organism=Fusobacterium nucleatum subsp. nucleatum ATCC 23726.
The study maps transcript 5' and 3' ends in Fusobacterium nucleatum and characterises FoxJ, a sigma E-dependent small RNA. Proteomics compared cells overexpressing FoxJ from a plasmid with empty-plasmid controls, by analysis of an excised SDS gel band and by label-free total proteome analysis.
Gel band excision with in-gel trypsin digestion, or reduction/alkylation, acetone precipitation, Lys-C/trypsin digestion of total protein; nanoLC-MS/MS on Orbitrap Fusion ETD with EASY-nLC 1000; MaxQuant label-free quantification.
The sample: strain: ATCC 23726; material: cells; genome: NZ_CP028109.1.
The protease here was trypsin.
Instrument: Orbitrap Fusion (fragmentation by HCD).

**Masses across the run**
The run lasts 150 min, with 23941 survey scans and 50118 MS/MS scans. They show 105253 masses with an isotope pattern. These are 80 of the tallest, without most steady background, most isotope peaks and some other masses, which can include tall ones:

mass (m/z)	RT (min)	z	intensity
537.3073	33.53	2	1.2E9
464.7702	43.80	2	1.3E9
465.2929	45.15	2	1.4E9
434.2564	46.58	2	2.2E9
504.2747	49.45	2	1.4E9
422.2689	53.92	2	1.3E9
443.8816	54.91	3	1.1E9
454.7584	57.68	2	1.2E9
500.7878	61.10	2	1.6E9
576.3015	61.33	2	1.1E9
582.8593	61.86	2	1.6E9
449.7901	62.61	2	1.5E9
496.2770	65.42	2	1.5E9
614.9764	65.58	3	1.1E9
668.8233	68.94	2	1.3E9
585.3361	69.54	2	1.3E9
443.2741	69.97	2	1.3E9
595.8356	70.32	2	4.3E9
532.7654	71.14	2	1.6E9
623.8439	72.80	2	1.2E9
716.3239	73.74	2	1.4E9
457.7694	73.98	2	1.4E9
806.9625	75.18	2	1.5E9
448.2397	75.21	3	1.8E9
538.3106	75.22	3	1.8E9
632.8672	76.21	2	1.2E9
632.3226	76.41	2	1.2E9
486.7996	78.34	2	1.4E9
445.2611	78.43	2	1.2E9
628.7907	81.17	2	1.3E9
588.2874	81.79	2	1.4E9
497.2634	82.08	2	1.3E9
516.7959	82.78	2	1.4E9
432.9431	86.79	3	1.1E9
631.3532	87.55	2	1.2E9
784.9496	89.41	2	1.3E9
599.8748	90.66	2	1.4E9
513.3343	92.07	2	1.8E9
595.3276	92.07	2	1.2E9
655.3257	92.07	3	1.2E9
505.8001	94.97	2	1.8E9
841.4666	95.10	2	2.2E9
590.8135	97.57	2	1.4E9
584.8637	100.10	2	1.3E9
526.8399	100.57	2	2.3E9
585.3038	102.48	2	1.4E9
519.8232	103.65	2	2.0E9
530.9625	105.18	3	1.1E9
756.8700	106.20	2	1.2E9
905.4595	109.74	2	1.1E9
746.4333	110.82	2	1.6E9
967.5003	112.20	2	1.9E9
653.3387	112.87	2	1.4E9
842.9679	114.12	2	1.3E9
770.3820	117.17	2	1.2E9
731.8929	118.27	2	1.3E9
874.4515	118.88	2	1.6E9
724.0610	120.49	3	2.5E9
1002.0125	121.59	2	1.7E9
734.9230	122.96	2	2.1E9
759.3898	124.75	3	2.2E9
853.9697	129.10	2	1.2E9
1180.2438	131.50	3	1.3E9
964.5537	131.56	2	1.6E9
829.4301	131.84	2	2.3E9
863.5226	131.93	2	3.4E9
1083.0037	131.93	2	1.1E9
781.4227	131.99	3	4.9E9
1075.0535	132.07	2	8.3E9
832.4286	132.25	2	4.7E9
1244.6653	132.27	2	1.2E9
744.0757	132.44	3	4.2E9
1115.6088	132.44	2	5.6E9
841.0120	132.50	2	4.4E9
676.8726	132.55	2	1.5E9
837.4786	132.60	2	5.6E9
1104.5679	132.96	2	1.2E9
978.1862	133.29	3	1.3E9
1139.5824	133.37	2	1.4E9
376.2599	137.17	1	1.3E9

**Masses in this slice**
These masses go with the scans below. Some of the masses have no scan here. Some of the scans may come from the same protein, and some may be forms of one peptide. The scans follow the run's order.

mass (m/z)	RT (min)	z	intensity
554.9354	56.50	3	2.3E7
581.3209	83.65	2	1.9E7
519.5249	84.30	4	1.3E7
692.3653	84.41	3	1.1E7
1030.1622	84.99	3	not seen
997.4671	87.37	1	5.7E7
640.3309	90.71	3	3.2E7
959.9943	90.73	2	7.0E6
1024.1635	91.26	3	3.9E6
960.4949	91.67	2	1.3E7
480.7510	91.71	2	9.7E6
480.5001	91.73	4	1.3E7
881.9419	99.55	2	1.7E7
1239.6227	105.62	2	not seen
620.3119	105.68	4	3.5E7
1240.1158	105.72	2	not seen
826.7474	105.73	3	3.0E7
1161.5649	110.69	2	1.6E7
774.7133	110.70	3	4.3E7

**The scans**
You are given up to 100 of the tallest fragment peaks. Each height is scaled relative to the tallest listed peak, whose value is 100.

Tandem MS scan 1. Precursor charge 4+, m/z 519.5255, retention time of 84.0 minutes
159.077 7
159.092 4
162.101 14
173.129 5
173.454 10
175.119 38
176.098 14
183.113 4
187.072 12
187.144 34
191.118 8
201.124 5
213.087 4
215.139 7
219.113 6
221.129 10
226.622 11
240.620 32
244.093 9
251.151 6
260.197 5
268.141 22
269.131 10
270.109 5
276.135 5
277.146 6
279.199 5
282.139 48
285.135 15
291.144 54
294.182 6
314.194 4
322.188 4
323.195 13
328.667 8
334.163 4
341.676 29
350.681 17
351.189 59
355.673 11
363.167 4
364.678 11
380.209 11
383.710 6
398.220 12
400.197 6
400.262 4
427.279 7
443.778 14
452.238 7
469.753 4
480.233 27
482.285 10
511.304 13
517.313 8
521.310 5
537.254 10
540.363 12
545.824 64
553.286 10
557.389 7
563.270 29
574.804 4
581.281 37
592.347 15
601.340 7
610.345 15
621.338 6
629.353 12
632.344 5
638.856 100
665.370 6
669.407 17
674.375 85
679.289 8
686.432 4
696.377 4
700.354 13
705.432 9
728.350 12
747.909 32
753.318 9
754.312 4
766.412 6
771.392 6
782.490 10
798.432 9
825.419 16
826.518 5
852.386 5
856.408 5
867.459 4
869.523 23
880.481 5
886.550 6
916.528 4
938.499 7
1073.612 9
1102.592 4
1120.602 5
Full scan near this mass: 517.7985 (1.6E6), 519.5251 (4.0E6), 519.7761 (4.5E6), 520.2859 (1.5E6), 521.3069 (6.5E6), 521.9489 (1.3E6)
Peak labels: 175.119 = y1; 557.389 = y4; 279.199 = y4^2+; 686.432 = y5; 400.262 = y6^2+; 886.550 = y7; 443.778 = y7^2+; 517.313 = y8^2+; 545.824 = y9^2+; 610.345 = y10^2+; 638.856 = y11^2+; 674.375 = y12^2+; 747.909 = y13^2+; 798.432 = y14^2+; 351.189 = b3; 176.098 = b3^2+; 480.233 = b4; 240.620 = b4^2+; 581.281 = b5; 291.144 = b5^2+; 728.350 = b6; 364.678 = b6^2+; 400.197 = b7^2+; 856.408 = b8; 314.194 = y2-17; 427.279 = y3-17; 540.363 = y4-17; 669.407 = y5-17; 782.490 = y6-17; 869.523 = y7-17; 1073.612 = y9-17; 601.340 = y10-18^2+; 665.370 = y12-18^2+; 334.163 = b3-17; 563.270 = b5-18; 282.139 = b5-18^2+; 355.673 = b6-18^2+; 323.195 = a3; 452.238 = a4; 553.286 = a5; 700.354 = a6; 159.077 = int GE-28; 173.129 = int SL-28; 183.113 = int SL-18; 187.072 = int GE; 191.118 = int FA-28; 201.124 = int SL; 219.113 = int FA; 244.093 = int GEG; 276.135 = int FAG
What it could be:
- RGHETFAGEGFSLELIRR, 50%
- RGHETFAGEGFSIELIRR, 50%
I/L variants: identical fragment masses.
Protein: Beta-eliminating lyase (tnaA, D5RF17)

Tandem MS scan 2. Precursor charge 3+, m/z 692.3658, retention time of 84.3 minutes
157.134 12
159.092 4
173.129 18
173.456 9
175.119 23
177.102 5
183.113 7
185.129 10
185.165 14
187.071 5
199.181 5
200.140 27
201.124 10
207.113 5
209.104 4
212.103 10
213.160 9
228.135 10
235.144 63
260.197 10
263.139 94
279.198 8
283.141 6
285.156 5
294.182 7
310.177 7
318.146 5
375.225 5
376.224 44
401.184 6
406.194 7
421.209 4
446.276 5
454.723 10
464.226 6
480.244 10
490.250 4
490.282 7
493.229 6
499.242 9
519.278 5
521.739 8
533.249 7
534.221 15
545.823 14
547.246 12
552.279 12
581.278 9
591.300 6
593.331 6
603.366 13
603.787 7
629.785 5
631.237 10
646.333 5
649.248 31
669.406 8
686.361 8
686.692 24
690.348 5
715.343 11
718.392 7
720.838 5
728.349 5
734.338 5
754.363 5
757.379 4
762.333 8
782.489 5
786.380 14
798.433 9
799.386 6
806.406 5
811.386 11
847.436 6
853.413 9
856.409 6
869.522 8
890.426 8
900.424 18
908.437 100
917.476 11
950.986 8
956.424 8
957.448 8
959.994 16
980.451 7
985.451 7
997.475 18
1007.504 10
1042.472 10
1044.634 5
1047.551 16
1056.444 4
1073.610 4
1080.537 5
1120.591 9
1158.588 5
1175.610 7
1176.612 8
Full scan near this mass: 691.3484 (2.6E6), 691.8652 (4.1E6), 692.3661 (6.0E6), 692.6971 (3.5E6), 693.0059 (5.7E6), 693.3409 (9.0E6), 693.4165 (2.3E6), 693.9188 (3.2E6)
Peak labels: 175.119 = y1; 279.198 = y4^2+; 545.823 = y9^2+; 798.433 = y14^2+; 959.994 = y17^2+; 581.278 = b5; 728.349 = b6; 799.386 = b7; 856.409 = b8; 985.451 = b9; 493.229 = b9^2+; 1042.472 = b10; 521.739 = b10^2+; 950.986 = b17^2+; 669.406 = y5-17; 782.489 = y6-17; 869.522 = y7-17; 1073.610 = y9-17; 629.785 = b12-18^2+; 686.361 = prec-18^3+; 686.692 = prec-17^3+
What it could be:
- RGHETFAGEGFSLELIRR, 50%
- RGHETFAGEGFSIELIRR, 50%
I/L variants: identical fragment masses.
Protein: Beta-eliminating lyase (tnaA, D5RF17)
Likely co-fragmented peptide: YVLVPGYTDDIK, 2+, precursor 691.86. Ions: 260.197 = y2; 263.139 = b2; 375.225 = y3; 376.224 = b3; 490.250 = y4; 591.300 = y5; 754.363 = y6; 811.386 = y7; 908.437 = y8; 1007.504 = y9; 1120.591 = y10

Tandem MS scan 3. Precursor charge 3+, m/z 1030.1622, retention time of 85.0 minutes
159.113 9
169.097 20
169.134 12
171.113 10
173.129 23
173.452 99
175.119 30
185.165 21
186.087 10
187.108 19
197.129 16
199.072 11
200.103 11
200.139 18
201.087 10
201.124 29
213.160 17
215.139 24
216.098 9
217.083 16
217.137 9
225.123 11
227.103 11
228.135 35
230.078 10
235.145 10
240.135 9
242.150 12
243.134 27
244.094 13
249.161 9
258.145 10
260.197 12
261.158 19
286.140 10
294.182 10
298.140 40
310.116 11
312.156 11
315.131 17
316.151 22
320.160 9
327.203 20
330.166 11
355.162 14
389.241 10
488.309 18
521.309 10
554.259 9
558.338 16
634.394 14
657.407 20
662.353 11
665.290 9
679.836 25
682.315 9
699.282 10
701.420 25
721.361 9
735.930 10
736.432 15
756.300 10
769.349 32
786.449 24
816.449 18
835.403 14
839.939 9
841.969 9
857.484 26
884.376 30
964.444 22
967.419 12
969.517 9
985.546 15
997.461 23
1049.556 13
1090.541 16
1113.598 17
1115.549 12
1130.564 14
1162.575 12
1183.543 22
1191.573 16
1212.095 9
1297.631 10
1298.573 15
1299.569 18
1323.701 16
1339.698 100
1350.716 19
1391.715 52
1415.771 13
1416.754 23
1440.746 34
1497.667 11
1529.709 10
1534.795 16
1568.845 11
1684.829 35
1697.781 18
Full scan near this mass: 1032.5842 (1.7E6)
Peak labels: 175.119 = y1; 558.338 = y5; 657.407 = y6; 786.449 = y7; 857.484 = y8; 985.546 = y9; 1113.598 = y10; 1339.698 = y12; 1440.746 = y13; 1568.845 = y14; 187.108 = b2; 316.151 = b3; 169.097 = b2-18; 298.140 = b3-18; 159.113 = a2; 286.140 = int LGD; 312.156 = int SEL-18; 327.203 = int KTP; 330.166 = int SEL; 355.162 = int PEQ; 554.259 = int PEQQA
What it could be:
- VSELGDYSM[Oxidation]EYDLKTPEQQAEVANVVR with an M+2 precursor, 90%
Protein: Beta-eliminating lyase (tnaA, D5RF17)

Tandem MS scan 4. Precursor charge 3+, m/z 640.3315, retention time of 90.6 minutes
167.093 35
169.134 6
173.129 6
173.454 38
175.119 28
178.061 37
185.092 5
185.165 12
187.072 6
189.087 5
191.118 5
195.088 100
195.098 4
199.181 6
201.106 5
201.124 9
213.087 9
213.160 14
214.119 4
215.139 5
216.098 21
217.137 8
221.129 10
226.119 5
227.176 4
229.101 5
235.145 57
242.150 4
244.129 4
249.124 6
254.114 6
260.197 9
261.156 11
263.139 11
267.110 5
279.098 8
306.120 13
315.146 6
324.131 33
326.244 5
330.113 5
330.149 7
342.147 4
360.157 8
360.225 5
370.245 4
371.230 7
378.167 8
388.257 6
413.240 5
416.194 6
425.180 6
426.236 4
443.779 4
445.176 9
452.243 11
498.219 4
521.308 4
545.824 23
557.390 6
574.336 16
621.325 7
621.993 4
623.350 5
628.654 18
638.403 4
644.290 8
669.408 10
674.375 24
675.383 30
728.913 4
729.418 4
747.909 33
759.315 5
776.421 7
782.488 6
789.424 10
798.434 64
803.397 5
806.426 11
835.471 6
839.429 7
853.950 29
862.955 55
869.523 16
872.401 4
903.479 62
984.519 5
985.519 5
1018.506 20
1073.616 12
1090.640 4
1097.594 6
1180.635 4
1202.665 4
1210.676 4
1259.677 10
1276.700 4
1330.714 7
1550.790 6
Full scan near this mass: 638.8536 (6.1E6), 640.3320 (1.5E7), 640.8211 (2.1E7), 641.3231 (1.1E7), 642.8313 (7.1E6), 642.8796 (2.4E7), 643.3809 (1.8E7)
Peak labels: 175.119 = y1; 557.390 = y4; 443.779 = y7^2+; 1090.640 = y9; 545.824 = y9^2+; 1276.700 = y11; 674.375 = y12^2+; 747.909 = y13^2+; 798.434 = y14^2+; 862.955 = y15^2+; 621.325 = y16^3+; 195.088 = b2; 324.131 = b3; 425.180 = b4; 669.408 = y5-17; 782.488 = y6-17; 869.523 = y7-17; 1073.616 = y9-17; 1202.665 = y10-17; 1259.677 = y11-17; 1330.714 = y12-17; 789.424 = y14-18^2+; 853.950 = y15-18^2+; 306.120 = b3-18; 167.093 = a2; 173.129 = int SL-28; 187.072 = int GE; 199.181 = int LI-28; 201.124 = int SL; 221.129 = int TF-28; 227.176 = int LI; 249.124 = int TF; 267.110 = int HE
What it could be:
- GHETFAGEGFSLELIRR, 50%
- GHETFAGEGFSIELIRR, 50%
I/L variants: identical fragment masses.
Protein: Beta-eliminating lyase (tnaA, D5RF17)
Likely co-fragmented peptide: VYDPMTWQLK, 2+, precursor 640.82. Ions: 260.197 = y2; 263.139 = b2; 378.167 = b3; 388.257 = y3; 574.336 = y4; 675.383 = y5; 806.426 = y6; 903.479 = y7; 1018.506 = y8

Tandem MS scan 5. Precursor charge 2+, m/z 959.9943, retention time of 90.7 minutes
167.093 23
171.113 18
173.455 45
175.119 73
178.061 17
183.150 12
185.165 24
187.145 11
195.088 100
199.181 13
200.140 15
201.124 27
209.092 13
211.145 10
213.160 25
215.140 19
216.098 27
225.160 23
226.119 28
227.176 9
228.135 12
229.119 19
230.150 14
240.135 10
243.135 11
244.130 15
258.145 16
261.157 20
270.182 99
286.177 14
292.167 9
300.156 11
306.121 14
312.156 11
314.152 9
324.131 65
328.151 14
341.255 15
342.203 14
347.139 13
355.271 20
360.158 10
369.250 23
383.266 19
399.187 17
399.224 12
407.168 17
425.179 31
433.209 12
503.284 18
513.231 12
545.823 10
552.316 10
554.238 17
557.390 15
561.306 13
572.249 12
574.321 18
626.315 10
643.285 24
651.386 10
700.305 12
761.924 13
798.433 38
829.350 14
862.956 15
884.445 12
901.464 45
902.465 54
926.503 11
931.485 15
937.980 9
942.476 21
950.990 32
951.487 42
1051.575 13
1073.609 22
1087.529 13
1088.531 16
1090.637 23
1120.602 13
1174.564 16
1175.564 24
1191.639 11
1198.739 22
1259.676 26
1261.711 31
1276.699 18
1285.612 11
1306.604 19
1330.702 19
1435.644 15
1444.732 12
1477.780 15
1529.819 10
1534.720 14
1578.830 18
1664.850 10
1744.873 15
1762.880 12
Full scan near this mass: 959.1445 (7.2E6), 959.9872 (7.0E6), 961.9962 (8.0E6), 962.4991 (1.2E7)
Peak labels: 175.119 = y1; 557.390 = y4; 1090.637 = y9; 545.823 = y9^2+; 1276.699 = y11; 798.433 = y14^2+; 862.956 = y15^2+; 931.485 = y16^2+; 195.088 = b2; 324.131 = b3; 425.179 = b4; 572.249 = b5; 643.285 = b6; 700.305 = b7; 829.350 = b8; 1744.873 = b16; 1073.609 = y9-17; 1259.676 = y11-17; 1477.780 = y13-17; 1578.830 = y14-17; 306.121 = b3-18; 407.168 = b4-18; 554.238 = b5-18; 167.093 = a2; 950.990 = prec-18^2+; 951.487 = prec-17^2+
What it could be:
- GHETFAGEGFSLELIRR, 50%
- GHETFAGEGFSIELIRR, 50%
I/L variants: identical fragment masses.
Protein: Beta-eliminating lyase (tnaA, D5RF17)
Likely co-fragmented peptide: LGVIVEMSGEPTEANLEK, 2+, precursor 958.49. Ions: 171.113 = b2; 270.182 = b3; 383.266 = b4; 503.284 = y4; 574.321 = y5; 901.464 = y8; 1087.529 = y10; 1174.564 = y11

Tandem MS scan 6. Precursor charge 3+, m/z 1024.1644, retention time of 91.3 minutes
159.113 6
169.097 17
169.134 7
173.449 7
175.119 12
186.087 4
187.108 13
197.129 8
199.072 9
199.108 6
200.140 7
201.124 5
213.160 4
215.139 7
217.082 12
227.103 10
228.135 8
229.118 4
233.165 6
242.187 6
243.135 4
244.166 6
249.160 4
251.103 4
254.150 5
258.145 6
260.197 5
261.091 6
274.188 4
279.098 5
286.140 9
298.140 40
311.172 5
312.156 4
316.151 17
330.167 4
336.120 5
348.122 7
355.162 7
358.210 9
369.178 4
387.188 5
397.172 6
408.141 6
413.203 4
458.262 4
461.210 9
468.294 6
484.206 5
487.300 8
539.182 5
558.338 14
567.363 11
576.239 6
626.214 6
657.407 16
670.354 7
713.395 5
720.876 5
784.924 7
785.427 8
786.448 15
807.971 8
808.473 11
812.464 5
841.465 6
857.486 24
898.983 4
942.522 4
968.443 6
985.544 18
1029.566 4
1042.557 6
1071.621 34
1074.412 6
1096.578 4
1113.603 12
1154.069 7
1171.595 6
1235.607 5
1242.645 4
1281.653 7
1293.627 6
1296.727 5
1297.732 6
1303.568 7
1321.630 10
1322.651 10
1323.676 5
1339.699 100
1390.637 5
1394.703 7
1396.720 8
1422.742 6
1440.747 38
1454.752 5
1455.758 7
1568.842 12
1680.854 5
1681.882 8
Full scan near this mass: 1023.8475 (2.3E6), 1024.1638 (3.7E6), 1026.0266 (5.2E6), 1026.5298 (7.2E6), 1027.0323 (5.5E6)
Peak labels: 175.119 = y1; 274.188 = y2; 487.300 = y4; 558.338 = y5; 657.407 = y6; 786.448 = y7; 857.486 = y8; 985.544 = y9; 1113.603 = y10; 1242.645 = y11; 1339.699 = y12; 670.354 = y12^2+; 1440.747 = y13; 720.876 = y13^2+; 1568.842 = y14; 784.924 = y14^2+; 841.465 = y15^2+; 898.983 = y16^2+; 1154.069 = y20^2+; 1235.607 = y21^2+; 1321.630 = y23^2+; 187.108 = b2; 316.151 = b3; 1096.578 = y10-17; 1422.742 = y13-18; 169.097 = b2-18; 298.140 = b3-18; 1390.637 = b25-17^2+; 159.113 = a2; 186.087 = int AN; 199.072 = int SE-18; 199.108 = int TP; 201.124 = int DL-28; 215.139 = int EL-28; 217.082 = int SE; 227.103 = int PE; 229.118 = int DL; 242.187 = int LK; 243.135 = int EL; 251.103 = int YS; 261.091 = int ME; 279.098 = int DY; 286.140 = int LGD; 312.156 = int SEL-18; 330.167 = int SEL; 336.120 = int GDY; 348.122 = int SME; 355.162 = int PEQ; 387.188 = int SELG; 408.141 = int EYD; 458.262 = int DLKT; 539.182 = int MEYD; 785.427 = y14^2+ M+1
What it could be:
- VSELGDYSMEYDLKTPEQQAEVANVVR, 99%
Protein: Beta-eliminating lyase (tnaA, D5RF17)

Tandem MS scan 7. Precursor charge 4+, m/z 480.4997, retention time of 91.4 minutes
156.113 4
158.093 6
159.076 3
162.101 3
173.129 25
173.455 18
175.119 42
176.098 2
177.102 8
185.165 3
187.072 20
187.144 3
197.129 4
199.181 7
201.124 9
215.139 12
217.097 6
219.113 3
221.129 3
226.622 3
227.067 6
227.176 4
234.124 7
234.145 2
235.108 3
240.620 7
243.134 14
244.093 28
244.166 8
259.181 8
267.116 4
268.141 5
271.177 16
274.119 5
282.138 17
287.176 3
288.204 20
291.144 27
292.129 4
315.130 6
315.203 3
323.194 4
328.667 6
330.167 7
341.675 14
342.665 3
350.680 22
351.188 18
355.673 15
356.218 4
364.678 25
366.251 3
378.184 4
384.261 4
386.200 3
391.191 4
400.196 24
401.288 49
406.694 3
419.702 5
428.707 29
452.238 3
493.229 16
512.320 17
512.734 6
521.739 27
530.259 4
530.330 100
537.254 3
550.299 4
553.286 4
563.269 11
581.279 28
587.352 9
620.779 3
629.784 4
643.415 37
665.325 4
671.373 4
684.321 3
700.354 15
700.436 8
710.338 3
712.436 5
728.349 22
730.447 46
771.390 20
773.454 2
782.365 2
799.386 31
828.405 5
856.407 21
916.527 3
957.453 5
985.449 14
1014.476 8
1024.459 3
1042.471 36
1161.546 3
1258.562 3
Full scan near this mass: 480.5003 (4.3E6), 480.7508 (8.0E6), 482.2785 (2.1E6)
Peak labels: 175.119 = y1; 288.204 = y2; 401.288 = y3; 530.330 = y4; 643.415 = y5; 730.447 = y6; 351.188 = b3; 176.098 = b3^2+; 240.620 = b4^2+; 581.279 = b5; 291.144 = b5^2+; 728.349 = b6; 364.678 = b6^2+; 799.386 = b7; 400.196 = b7^2+; 856.407 = b8; 428.707 = b8^2+; 985.449 = b9; 493.229 = b9^2+; 1042.471 = b10; 521.739 = b10^2+; 158.093 = y1-17; 271.177 = y2-17; 384.261 = y3-17; 512.320 = y4-18; 712.436 = y6-18; 916.527 = y8-18; 563.269 = b5-18; 282.138 = b5-18^2+; 710.338 = b6-18; 355.673 = b6-18^2+; 782.365 = b7-17; 391.191 = b7-18^2+; 419.702 = b8-18^2+; 1024.459 = b10-18; 512.734 = b10-18^2+; 1258.562 = b12-18; 629.784 = b12-18^2+; 323.194 = a3; 553.286 = a5; 700.354 = a6; 771.390 = a7; 957.453 = a9; 1014.476 = a10; 159.076 = int GE-28; 173.129 = int SL-28; 187.072 = int GE; 199.181 = int LI-28; 201.124 = int SL; 215.139 = int LE-28; 217.097 = int FS-18; 219.113 = int FA; 227.176 = int LI; 235.108 = int FS; 243.134 = int LE; 244.093 = int GEG; 274.119 = int GFS-18; 292.129 = int GFS; 315.130 = int AGEG; 330.167 = int SLE; 356.218 = int LEL
What it could be:
- RGHETFAGEGFSLELIR, 50%
- RGHETFAGEGFSIELIR, 50%
I/L variants: identical fragment masses.
Protein: Beta-eliminating lyase (tnaA, D5RF17)

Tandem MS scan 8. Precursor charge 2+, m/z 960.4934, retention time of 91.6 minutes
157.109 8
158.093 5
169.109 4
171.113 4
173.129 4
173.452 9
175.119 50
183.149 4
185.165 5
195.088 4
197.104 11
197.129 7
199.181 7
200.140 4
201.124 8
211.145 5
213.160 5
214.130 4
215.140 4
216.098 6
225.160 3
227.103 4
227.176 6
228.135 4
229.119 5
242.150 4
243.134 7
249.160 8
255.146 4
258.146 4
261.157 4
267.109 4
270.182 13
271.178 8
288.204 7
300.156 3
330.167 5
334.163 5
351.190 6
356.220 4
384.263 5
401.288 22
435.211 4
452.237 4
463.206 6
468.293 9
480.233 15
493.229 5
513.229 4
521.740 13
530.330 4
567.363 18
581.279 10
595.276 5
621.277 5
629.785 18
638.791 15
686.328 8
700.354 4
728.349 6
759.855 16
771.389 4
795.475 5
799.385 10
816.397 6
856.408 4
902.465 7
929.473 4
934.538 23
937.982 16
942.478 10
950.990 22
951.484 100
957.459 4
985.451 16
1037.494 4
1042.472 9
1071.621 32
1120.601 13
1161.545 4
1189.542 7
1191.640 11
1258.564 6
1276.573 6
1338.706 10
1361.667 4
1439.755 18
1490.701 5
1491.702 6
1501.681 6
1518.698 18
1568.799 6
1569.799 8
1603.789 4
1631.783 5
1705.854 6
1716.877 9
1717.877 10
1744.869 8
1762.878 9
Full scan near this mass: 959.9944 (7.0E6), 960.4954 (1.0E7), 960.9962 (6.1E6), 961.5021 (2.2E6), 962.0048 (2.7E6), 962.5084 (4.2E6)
Peak labels: 175.119 = y1; 288.204 = y2; 401.288 = y3; 530.330 = y4; 934.538 = y8; 1120.601 = y10; 1191.640 = y11; 1338.706 = y12; 1439.755 = y13; 1568.799 = y14; 1705.854 = y15; 1762.878 = y16; 214.130 = b2; 351.190 = b3; 480.233 = b4; 581.279 = b5; 728.349 = b6; 799.385 = b7; 856.408 = b8; 985.451 = b9; 493.229 = b9^2+; 1042.472 = b10; 521.740 = b10^2+; 1189.542 = b11; 595.276 = b11^2+; 1276.573 = b12; 638.791 = b12^2+; 1518.698 = b14; 759.855 = b14^2+; 1631.783 = b15; 816.397 = b15^2+; 1744.869 = b16; 157.109 = y1-18; 158.093 = y1-17; 271.178 = y2-17; 384.263 = y3-17; 197.104 = b2-17; 334.163 = b3-17; 463.206 = b4-17; 513.229 = b10-17^2+; 1258.564 = b12-18; 629.785 = b12-18^2+; 686.328 = b13-18^2+; 1501.681 = b14-17; 452.237 = a4; 700.354 = a6; 771.389 = a7; 957.459 = a9; 1161.545 = a11; 1490.701 = a14; 1603.789 = a15; 1716.877 = a16; 950.990 = prec-18^2+; 951.484 = prec-17^2+; 173.129 = int SL-28; 195.088 = int GH; 199.181 = int LI-28; 201.124 = int SL; 215.140 = int LE-28; 227.176 = int LI; 243.134 = int LE; 267.109 = int HE; 330.167 = int SLE; 356.220 = int LEL; 1491.702 = a14 M+1; 1569.799 = y14 M+1; 1717.877 = a16 M+1
What it could be:
- RGHETFAGEGFSLELIR with an M+1 precursor, 50%
- RGHETFAGEGFSIELIR with an M+1 precursor, 50%
I/L variants: identical fragment masses.
Protein: Beta-eliminating lyase (tnaA, D5RF17)

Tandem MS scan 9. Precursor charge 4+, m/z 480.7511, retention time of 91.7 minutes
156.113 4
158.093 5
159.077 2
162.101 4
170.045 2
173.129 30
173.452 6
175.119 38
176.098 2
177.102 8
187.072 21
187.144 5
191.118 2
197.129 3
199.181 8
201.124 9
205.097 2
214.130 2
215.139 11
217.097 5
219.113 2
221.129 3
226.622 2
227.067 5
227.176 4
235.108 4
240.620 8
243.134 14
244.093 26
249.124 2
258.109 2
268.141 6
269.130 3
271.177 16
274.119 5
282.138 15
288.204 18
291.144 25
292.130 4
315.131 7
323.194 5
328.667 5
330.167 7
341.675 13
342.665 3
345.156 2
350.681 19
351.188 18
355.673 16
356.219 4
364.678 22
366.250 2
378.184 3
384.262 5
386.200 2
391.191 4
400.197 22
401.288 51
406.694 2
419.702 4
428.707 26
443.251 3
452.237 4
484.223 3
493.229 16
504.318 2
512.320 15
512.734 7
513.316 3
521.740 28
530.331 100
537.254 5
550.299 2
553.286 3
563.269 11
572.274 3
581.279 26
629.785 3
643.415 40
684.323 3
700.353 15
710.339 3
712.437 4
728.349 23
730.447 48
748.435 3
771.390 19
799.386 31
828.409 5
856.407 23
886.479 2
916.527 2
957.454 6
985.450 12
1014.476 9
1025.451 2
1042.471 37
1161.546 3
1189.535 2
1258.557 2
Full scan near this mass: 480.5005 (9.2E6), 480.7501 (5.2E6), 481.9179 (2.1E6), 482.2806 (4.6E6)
Peak labels: 175.119 = y1; 288.204 = y2; 401.288 = y3; 530.331 = y4; 643.415 = y5; 730.447 = y6; 214.130 = b2; 351.188 = b3; 176.098 = b3^2+; 240.620 = b4^2+; 581.279 = b5; 291.144 = b5^2+; 728.349 = b6; 364.678 = b6^2+; 799.386 = b7; 400.197 = b7^2+; 856.407 = b8; 428.707 = b8^2+; 985.450 = b9; 493.229 = b9^2+; 1042.471 = b10; 521.740 = b10^2+; 1189.535 = b11; 158.093 = y1-17; 271.177 = y2-17; 384.262 = y3-17; 512.320 = y4-18; 712.437 = y6-18; 916.527 = y8-18; 563.269 = b5-18; 282.138 = b5-18^2+; 710.339 = b6-18; 355.673 = b6-18^2+; 391.191 = b7-18^2+; 419.702 = b8-18^2+; 484.223 = b9-18^2+; 1025.451 = b10-17; 512.734 = b10-18^2+; 1258.557 = b12-18; 629.785 = b12-18^2+; 323.194 = a3; 553.286 = a5; 700.353 = a6; 771.390 = a7; 828.409 = a8; 957.454 = a9; 1014.476 = a10; 1161.546 = a11; 159.077 = int GE-28; 173.129 = int SL-28; 177.102 = int GF-28; 187.072 = int GE; 191.118 = int FA-28; 199.181 = int LI-28; 201.124 = int SL; 205.097 = int GF; 215.139 = int LE-28; 217.097 = int FS-18; 219.113 = int FA; 221.129 = int TF-28; 227.176 = int LI; 235.108 = int FS; 243.134 = int LE; 244.093 = int GEG; 249.124 = int TF; 258.109 = int AGE; 274.119 = int GFS-18; 292.130 = int GFS; 315.131 = int AGEG; 330.167 = int SLE; 356.219 = int LEL; 443.251 = int SLEL
What it could be:
- RGHETFAGEGFSLELIR with an M+1 precursor, 50%
- RGHETFAGEGFSIELIR with an M+1 precursor, 50%
I/L variants: identical fragment masses.
Protein: Beta-eliminating lyase (tnaA, D5RF17)

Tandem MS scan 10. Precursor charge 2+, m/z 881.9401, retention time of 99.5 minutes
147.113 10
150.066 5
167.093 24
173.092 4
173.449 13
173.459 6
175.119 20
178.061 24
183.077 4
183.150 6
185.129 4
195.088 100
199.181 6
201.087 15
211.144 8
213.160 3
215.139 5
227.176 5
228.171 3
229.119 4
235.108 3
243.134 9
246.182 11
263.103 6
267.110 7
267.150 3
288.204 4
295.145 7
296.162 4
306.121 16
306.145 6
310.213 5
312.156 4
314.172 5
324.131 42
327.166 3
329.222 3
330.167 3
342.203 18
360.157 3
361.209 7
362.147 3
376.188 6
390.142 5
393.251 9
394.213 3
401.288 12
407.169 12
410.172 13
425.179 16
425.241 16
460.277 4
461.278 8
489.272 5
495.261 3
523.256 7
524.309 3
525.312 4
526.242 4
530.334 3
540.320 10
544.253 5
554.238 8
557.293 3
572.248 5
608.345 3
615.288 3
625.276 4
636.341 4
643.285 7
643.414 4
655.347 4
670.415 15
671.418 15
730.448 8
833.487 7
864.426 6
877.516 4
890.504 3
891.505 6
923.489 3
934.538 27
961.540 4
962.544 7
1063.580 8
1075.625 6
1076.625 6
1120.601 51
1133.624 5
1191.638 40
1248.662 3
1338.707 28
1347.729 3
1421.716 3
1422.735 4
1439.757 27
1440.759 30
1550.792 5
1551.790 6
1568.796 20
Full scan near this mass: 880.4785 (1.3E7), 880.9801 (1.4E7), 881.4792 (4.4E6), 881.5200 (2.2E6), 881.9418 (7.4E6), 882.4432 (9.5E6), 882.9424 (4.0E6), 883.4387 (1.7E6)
Peak labels: 175.119 = y1; 288.204 = y2; 401.288 = y3; 530.334 = y4; 643.414 = y5; 730.448 = y6; 877.516 = y7; 934.538 = y8; 1063.580 = y9; 1120.601 = y10; 1191.638 = y11; 1338.707 = y12; 1439.757 = y13; 1568.796 = y14; 195.088 = b2; 324.131 = b3; 425.179 = b4; 572.248 = b5; 643.285 = b6; 1422.735 = y13-17; 1550.792 = y14-18; 306.121 = b3-18; 407.169 = b4-18; 554.238 = b5-18; 625.276 = b6-18; 167.093 = a2; 544.253 = a5; 615.288 = a6; 199.181 = int LI-28; 215.139 = int LE-28; 227.176 = int LI; 235.108 = int FS; 243.134 = int LE; 267.110 = int HE; 312.156 = int SLE-18; 330.167 = int SLE; 1440.759 = y13 M+1; 1551.790 = y14-18 M+1
What it could be:
- GHETFAGEGFSLELIR, 50%
- GHETFAGEGFSIELIR, 50%
I/L variants: identical fragment masses.
Protein: Beta-eliminating lyase (tnaA, D5RF17)

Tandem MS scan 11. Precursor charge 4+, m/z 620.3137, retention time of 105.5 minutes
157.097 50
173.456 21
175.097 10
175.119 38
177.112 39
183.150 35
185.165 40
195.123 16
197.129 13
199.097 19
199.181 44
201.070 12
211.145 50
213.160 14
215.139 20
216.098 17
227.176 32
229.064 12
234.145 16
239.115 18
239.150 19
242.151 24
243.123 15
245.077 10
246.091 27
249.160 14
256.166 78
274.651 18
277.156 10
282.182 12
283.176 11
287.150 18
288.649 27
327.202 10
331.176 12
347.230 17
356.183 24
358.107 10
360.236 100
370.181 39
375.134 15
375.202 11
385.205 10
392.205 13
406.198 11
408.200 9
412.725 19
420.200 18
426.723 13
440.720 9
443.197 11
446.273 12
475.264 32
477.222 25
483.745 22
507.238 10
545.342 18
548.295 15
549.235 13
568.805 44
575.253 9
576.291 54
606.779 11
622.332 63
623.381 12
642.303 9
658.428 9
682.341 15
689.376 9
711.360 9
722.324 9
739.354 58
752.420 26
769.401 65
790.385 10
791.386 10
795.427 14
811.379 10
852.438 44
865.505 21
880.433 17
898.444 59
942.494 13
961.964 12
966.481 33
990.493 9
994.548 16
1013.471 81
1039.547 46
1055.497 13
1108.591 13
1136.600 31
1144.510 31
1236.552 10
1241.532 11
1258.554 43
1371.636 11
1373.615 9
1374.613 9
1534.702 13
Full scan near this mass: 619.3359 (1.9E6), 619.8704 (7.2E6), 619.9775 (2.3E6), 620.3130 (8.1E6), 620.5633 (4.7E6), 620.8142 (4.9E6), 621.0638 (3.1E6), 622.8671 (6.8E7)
Peak labels: 175.119 = y1; 360.236 = y3; 475.264 = y4; 622.332 = y5; 769.401 = y6; 385.205 = y6^2+; 898.444 = y7; 1013.471 = y8; 507.238 = y8^2+; 1144.510 = y9; 1258.554 = y10; 1371.636 = y11; 1534.702 = y12; 1055.497 = y19^2+; 157.097 = b2; 256.166 = b3; 880.433 = y7-18; 440.720 = y7-18^2+; 1241.532 = y10-17; 282.182 = int LPA; 420.200 = int PAGGH; 477.222 = int PAGGHG
What it could be:
- GVVLPAGGHGVYINMDEFFDGKR, 99%
Protein: Beta-eliminating lyase (tnaA, D5RF17)

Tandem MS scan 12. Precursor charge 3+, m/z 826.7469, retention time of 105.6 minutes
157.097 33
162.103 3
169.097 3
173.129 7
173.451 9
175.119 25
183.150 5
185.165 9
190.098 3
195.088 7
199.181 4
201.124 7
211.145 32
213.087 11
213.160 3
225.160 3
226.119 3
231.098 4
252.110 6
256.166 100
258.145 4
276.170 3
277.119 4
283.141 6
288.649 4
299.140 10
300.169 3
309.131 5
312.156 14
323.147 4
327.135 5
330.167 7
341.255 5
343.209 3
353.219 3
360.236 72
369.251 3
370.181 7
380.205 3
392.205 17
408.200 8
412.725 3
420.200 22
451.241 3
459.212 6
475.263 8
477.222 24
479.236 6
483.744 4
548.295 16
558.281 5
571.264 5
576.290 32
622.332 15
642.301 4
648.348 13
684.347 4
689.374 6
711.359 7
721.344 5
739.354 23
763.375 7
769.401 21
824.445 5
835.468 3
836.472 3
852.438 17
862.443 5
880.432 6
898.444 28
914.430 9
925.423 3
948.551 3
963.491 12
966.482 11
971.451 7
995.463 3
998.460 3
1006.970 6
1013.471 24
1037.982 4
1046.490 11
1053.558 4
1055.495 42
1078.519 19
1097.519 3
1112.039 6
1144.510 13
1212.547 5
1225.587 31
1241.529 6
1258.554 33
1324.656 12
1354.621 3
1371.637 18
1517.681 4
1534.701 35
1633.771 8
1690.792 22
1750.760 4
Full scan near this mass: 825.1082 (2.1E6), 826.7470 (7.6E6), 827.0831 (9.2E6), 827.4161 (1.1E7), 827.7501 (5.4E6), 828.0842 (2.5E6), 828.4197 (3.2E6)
The same neutral mass as scan 11, in a different charge state and at about the same time. Shared peaks include scan 11's y6, y7, y8, y9, y10, y11, y12 and y19^2+.
Peak labels: 175.119 = y1; 360.236 = y3; 475.263 = y4; 622.332 = y5; 769.401 = y6; 898.444 = y7; 1013.471 = y8; 1144.510 = y9; 1258.554 = y10; 1371.637 = y11; 1534.701 = y12; 1633.771 = y13; 1690.792 = y14; 914.430 = y15^2+; 971.451 = y17^2+; 1006.970 = y18^2+; 1055.495 = y19^2+; 1112.039 = y20^2+; 157.097 = b2; 256.166 = b3; 369.251 = b4; 343.209 = y3-17; 880.432 = y7-18; 995.463 = y8-18; 1241.529 = y10-17; 1354.621 = y11-17; 1517.681 = y12-17; 998.460 = y18-17^2+; 1046.490 = y19-18^2+; 341.255 = a4; 169.097 = int PA; 183.150 = int LP-28; 185.165 = int VL-28; 195.088 = int GH; 211.145 = int LP; 213.160 = int VL; 226.119 = int PAG; 252.110 = int GGH; 277.119 = int EF; 283.141 = int PAGG; 309.131 = int GGHG; 323.147 = int AGGH; 420.200 = int PAGGH; 477.222 = int PAGGHG
What it could be:
- GVVLPAGGHGVYINMDEFFDGKR, 99%
Protein: Beta-eliminating lyase (tnaA, D5RF17)

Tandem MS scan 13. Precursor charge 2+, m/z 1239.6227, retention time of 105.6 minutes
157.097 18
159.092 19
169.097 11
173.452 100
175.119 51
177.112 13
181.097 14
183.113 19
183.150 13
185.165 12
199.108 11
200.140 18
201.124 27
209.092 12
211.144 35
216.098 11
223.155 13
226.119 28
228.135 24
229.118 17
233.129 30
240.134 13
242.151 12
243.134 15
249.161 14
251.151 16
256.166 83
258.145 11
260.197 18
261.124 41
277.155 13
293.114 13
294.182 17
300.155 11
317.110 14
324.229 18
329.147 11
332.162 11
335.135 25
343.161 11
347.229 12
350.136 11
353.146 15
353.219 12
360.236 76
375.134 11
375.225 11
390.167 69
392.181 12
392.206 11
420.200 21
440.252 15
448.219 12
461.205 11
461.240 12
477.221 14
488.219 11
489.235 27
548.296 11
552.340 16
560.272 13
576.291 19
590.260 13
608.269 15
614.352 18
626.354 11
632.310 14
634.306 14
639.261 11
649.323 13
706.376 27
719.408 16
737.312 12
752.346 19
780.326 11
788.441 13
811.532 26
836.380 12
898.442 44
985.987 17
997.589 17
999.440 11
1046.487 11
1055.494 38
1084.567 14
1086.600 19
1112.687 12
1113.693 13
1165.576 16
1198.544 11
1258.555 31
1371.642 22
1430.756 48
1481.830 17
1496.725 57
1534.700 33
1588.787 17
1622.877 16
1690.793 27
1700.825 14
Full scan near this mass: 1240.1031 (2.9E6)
The same neutral mass as scan 11, at another charge and at about the same time. The peaks in common include that scan's b3, y1, y3, y7, y10, y11, y12 and y19^2+.
Peak labels: 175.119 = y1; 360.236 = y3; 898.442 = y7; 1258.555 = y10; 1371.642 = y11; 1534.700 = y12; 1690.793 = y14; 1055.494 = y19^2+; 157.097 = b2; 256.166 = b3; 788.441 = b9; 1046.487 = y19-18^2+; 226.119 = int PAG; 420.200 = int PAGGH; 448.219 = int FDGK; 477.221 = int PAGGHG
What it could be:
- GVVLPAGGHGVYINMDEFFDGKR, 90%
Protein: Beta-eliminating lyase (tnaA, D5RF17)

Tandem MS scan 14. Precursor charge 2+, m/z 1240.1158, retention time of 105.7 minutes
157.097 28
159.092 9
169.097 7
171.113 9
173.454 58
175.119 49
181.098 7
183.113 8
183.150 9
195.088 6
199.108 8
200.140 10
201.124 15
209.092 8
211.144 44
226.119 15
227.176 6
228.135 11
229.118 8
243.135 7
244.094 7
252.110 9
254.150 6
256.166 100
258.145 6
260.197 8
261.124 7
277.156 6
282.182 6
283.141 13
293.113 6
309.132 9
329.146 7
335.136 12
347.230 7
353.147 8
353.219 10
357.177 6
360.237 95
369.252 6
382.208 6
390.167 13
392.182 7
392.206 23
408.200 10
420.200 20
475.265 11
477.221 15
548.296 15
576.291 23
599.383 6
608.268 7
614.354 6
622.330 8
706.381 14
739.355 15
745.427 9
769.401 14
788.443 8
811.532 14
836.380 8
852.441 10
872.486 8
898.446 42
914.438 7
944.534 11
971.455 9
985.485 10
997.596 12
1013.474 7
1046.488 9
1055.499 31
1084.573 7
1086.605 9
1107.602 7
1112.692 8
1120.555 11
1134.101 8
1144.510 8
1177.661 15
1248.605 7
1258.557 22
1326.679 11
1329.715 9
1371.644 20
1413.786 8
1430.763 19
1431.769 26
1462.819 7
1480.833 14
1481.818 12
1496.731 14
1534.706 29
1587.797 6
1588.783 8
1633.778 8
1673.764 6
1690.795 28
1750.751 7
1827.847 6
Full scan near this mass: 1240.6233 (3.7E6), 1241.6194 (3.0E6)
Peak labels: 175.119 = y1; 360.237 = y3; 475.265 = y4; 622.330 = y5; 769.401 = y6; 898.446 = y7; 1013.474 = y8; 1144.510 = y9; 1258.557 = y10; 1371.644 = y11; 1534.706 = y12; 1633.778 = y13; 1690.795 = y14; 1827.847 = y15; 914.438 = y15^2+; 971.455 = y17^2+; 1055.499 = y19^2+; 157.097 = b2; 256.166 = b3; 369.252 = b4; 788.443 = b9; 944.534 = b11; 1107.602 = b12; 1673.764 = y14-17; 1046.488 = y19-18^2+; 169.097 = int PA; 183.150 = int LP-28; 195.088 = int GH; 200.140 = int IN-28; 211.144 = int LP; 226.119 = int PAG; 228.135 = int IN; 252.110 = int GGH; 277.156 = int YI; 282.182 = int LPA; 283.141 = int PAGG; 309.132 = int GGHG; 420.200 = int PAGGH; 477.221 = int PAGGHG
What it could be:
- GVVLPAGGHGVYINMDEFFDGKR with an M+1 precursor, 99%
Protein: Beta-eliminating lyase (tnaA, D5RF17)

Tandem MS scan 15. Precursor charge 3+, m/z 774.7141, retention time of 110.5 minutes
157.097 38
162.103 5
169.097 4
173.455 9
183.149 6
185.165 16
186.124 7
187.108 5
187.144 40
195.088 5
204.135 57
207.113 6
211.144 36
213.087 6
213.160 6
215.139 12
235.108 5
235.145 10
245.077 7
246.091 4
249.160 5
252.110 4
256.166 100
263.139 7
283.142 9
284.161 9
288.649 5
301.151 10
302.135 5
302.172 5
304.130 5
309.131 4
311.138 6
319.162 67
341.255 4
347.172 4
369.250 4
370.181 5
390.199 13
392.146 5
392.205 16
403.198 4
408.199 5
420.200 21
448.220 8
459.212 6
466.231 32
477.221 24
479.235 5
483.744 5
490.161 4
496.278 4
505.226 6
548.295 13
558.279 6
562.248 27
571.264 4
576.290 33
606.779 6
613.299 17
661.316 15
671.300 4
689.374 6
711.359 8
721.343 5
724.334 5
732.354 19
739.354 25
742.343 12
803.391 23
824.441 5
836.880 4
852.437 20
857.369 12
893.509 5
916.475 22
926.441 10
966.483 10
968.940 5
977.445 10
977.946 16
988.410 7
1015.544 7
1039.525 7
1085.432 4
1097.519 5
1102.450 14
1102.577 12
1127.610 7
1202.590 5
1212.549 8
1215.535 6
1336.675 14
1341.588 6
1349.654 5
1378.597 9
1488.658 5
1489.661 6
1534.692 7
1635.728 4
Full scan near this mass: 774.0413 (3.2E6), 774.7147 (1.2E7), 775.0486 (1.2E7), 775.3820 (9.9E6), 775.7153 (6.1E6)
Relative to scan 12, this peptide measures about 156.10 Da lighter. The peaks in common include that scan's b2, b3 and b4. Moved by the same mass: scan 12's y3 to 204.135 (y2 here), y4 to 319.162 (y3 here), y5 to 466.231 (y4 here), y6 to 613.299 (y5 here), y7 to 742.343 (y6 here).
Peak labels: 204.135 = y2; 319.162 = y3; 466.231 = y4; 613.299 = y5; 742.343 = y6; 857.369 = y7; 988.410 = y8; 1102.450 = y9; 1215.535 = y10; 1378.597 = y11; 1534.692 = y13; 977.445 = y18^2+; 157.097 = b2; 256.166 = b3; 369.250 = b4; 186.124 = y2-18; 187.108 = y2-17; 301.151 = y3-18; 302.135 = y3-17; 448.220 = y4-18; 724.334 = y6-18; 1085.432 = y9-17; 968.940 = y18-17^2+; 341.255 = a4; 252.110 = int GGH; 283.142 = int PAGG; 309.131 = int GGHG; 392.146 = int DEF; 420.200 = int PAGGH; 477.221 = int PAGGHG; 490.161 = int NMDE; 977.946 = y18^2+ M+1
What it could be:
- GVVLPAGGHGVYINMDEFFDGK, 99%
Protein: Beta-eliminating lyase (tnaA, D5RF17)

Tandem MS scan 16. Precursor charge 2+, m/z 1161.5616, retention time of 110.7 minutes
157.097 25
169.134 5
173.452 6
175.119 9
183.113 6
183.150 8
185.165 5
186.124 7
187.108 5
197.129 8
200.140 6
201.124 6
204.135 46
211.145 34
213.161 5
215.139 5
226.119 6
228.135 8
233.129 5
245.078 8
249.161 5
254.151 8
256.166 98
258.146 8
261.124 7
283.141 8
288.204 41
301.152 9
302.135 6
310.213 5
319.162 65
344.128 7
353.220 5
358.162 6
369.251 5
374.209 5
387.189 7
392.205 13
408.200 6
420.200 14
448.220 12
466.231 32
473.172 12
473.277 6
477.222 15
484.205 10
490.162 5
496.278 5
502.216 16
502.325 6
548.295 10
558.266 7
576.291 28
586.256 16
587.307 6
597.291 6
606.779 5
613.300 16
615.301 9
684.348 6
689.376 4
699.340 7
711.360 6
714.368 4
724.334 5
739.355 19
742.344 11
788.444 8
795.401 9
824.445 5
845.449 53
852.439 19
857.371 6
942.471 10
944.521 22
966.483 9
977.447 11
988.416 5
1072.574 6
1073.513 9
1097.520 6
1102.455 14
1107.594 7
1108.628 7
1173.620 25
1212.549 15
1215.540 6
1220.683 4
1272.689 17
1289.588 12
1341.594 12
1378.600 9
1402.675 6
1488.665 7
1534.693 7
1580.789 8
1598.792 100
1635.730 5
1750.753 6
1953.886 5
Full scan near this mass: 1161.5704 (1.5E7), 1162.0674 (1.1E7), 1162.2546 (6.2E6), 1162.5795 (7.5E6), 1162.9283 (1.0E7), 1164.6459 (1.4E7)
Same neutral mass as scan 15, at another charge and at about the same time. Recurring here: that scan's y6, y7, y8, y9, y10, y11, y13 and y18^2+.
Peak labels: 204.135 = y2; 319.162 = y3; 466.231 = y4; 613.300 = y5; 742.344 = y6; 857.371 = y7; 988.416 = y8; 1102.455 = y9; 1215.540 = y10; 1378.600 = y11; 1534.693 = y13; 1953.886 = y18; 977.447 = y18^2+; 157.097 = b2; 256.166 = b3; 369.251 = b4; 788.444 = b9; 1107.594 = b12; 1220.683 = b13; 1580.789 = b16; 186.124 = y2-18; 187.108 = y2-17; 301.152 = y3-18; 302.135 = y3-17; 448.220 = y4-18; 724.334 = y6-18; 226.119 = int PAG; 283.141 = int PAGG; 310.213 = int VLP; 420.200 = int PAGGH; 477.222 = int PAGGHG; 490.162 = int NMDE
What it could be:
- GVVLPAGGHGVYINMDEFFDGK, 99%
Protein: Beta-eliminating lyase (tnaA, D5RF17)

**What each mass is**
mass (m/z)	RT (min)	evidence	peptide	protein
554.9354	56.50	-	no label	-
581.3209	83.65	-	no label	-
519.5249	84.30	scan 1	RGHETFAGEGFSLELIRR (I or L uncertain)	tnaA
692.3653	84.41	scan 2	RGHETFAGEGFSLELIRR (I or L uncertain)	tnaA
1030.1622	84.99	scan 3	VSELGDYSM[Oxidation]EYDLKTPEQQAEVANVVR with an M+2 precursor	tnaA
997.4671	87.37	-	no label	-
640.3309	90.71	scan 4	GHETFAGEGFSLELIRR (I or L uncertain)	tnaA
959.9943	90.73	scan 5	GHETFAGEGFSLELIRR (I or L uncertain)	tnaA
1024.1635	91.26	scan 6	VSELGDYSMEYDLKTPEQQAEVANVVR	tnaA
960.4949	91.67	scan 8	RGHETFAGEGFSLELIR with an M+1 precursor (I or L uncertain)	tnaA
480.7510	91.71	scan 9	RGHETFAGEGFSLELIR with an M+1 precursor (I or L uncertain)	tnaA
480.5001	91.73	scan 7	RGHETFAGEGFSLELIR (I or L uncertain)	tnaA
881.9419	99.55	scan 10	GHETFAGEGFSLELIR (I or L uncertain)	tnaA
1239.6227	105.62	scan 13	GVVLPAGGHGVYINMDEFFDGKR	tnaA
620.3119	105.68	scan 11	GVVLPAGGHGVYINMDEFFDGKR	tnaA
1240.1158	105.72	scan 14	GVVLPAGGHGVYINMDEFFDGKR with an M+1 precursor	tnaA
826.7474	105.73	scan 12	GVVLPAGGHGVYINMDEFFDGKR	tnaA
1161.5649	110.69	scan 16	GVVLPAGGHGVYINMDEFFDGK	tnaA
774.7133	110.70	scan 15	GVVLPAGGHGVYINMDEFFDGK	tnaA

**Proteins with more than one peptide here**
- Scans 1, 2, 3, 4, 5, 6, 7, 8, 9, 10, 11, 12, 13, 14, 15 and 16: 7 peptides of Beta-eliminating lyase (tnaA, D5RF17). These scans cover residues 417-456 and 461-487 of its 545 residues.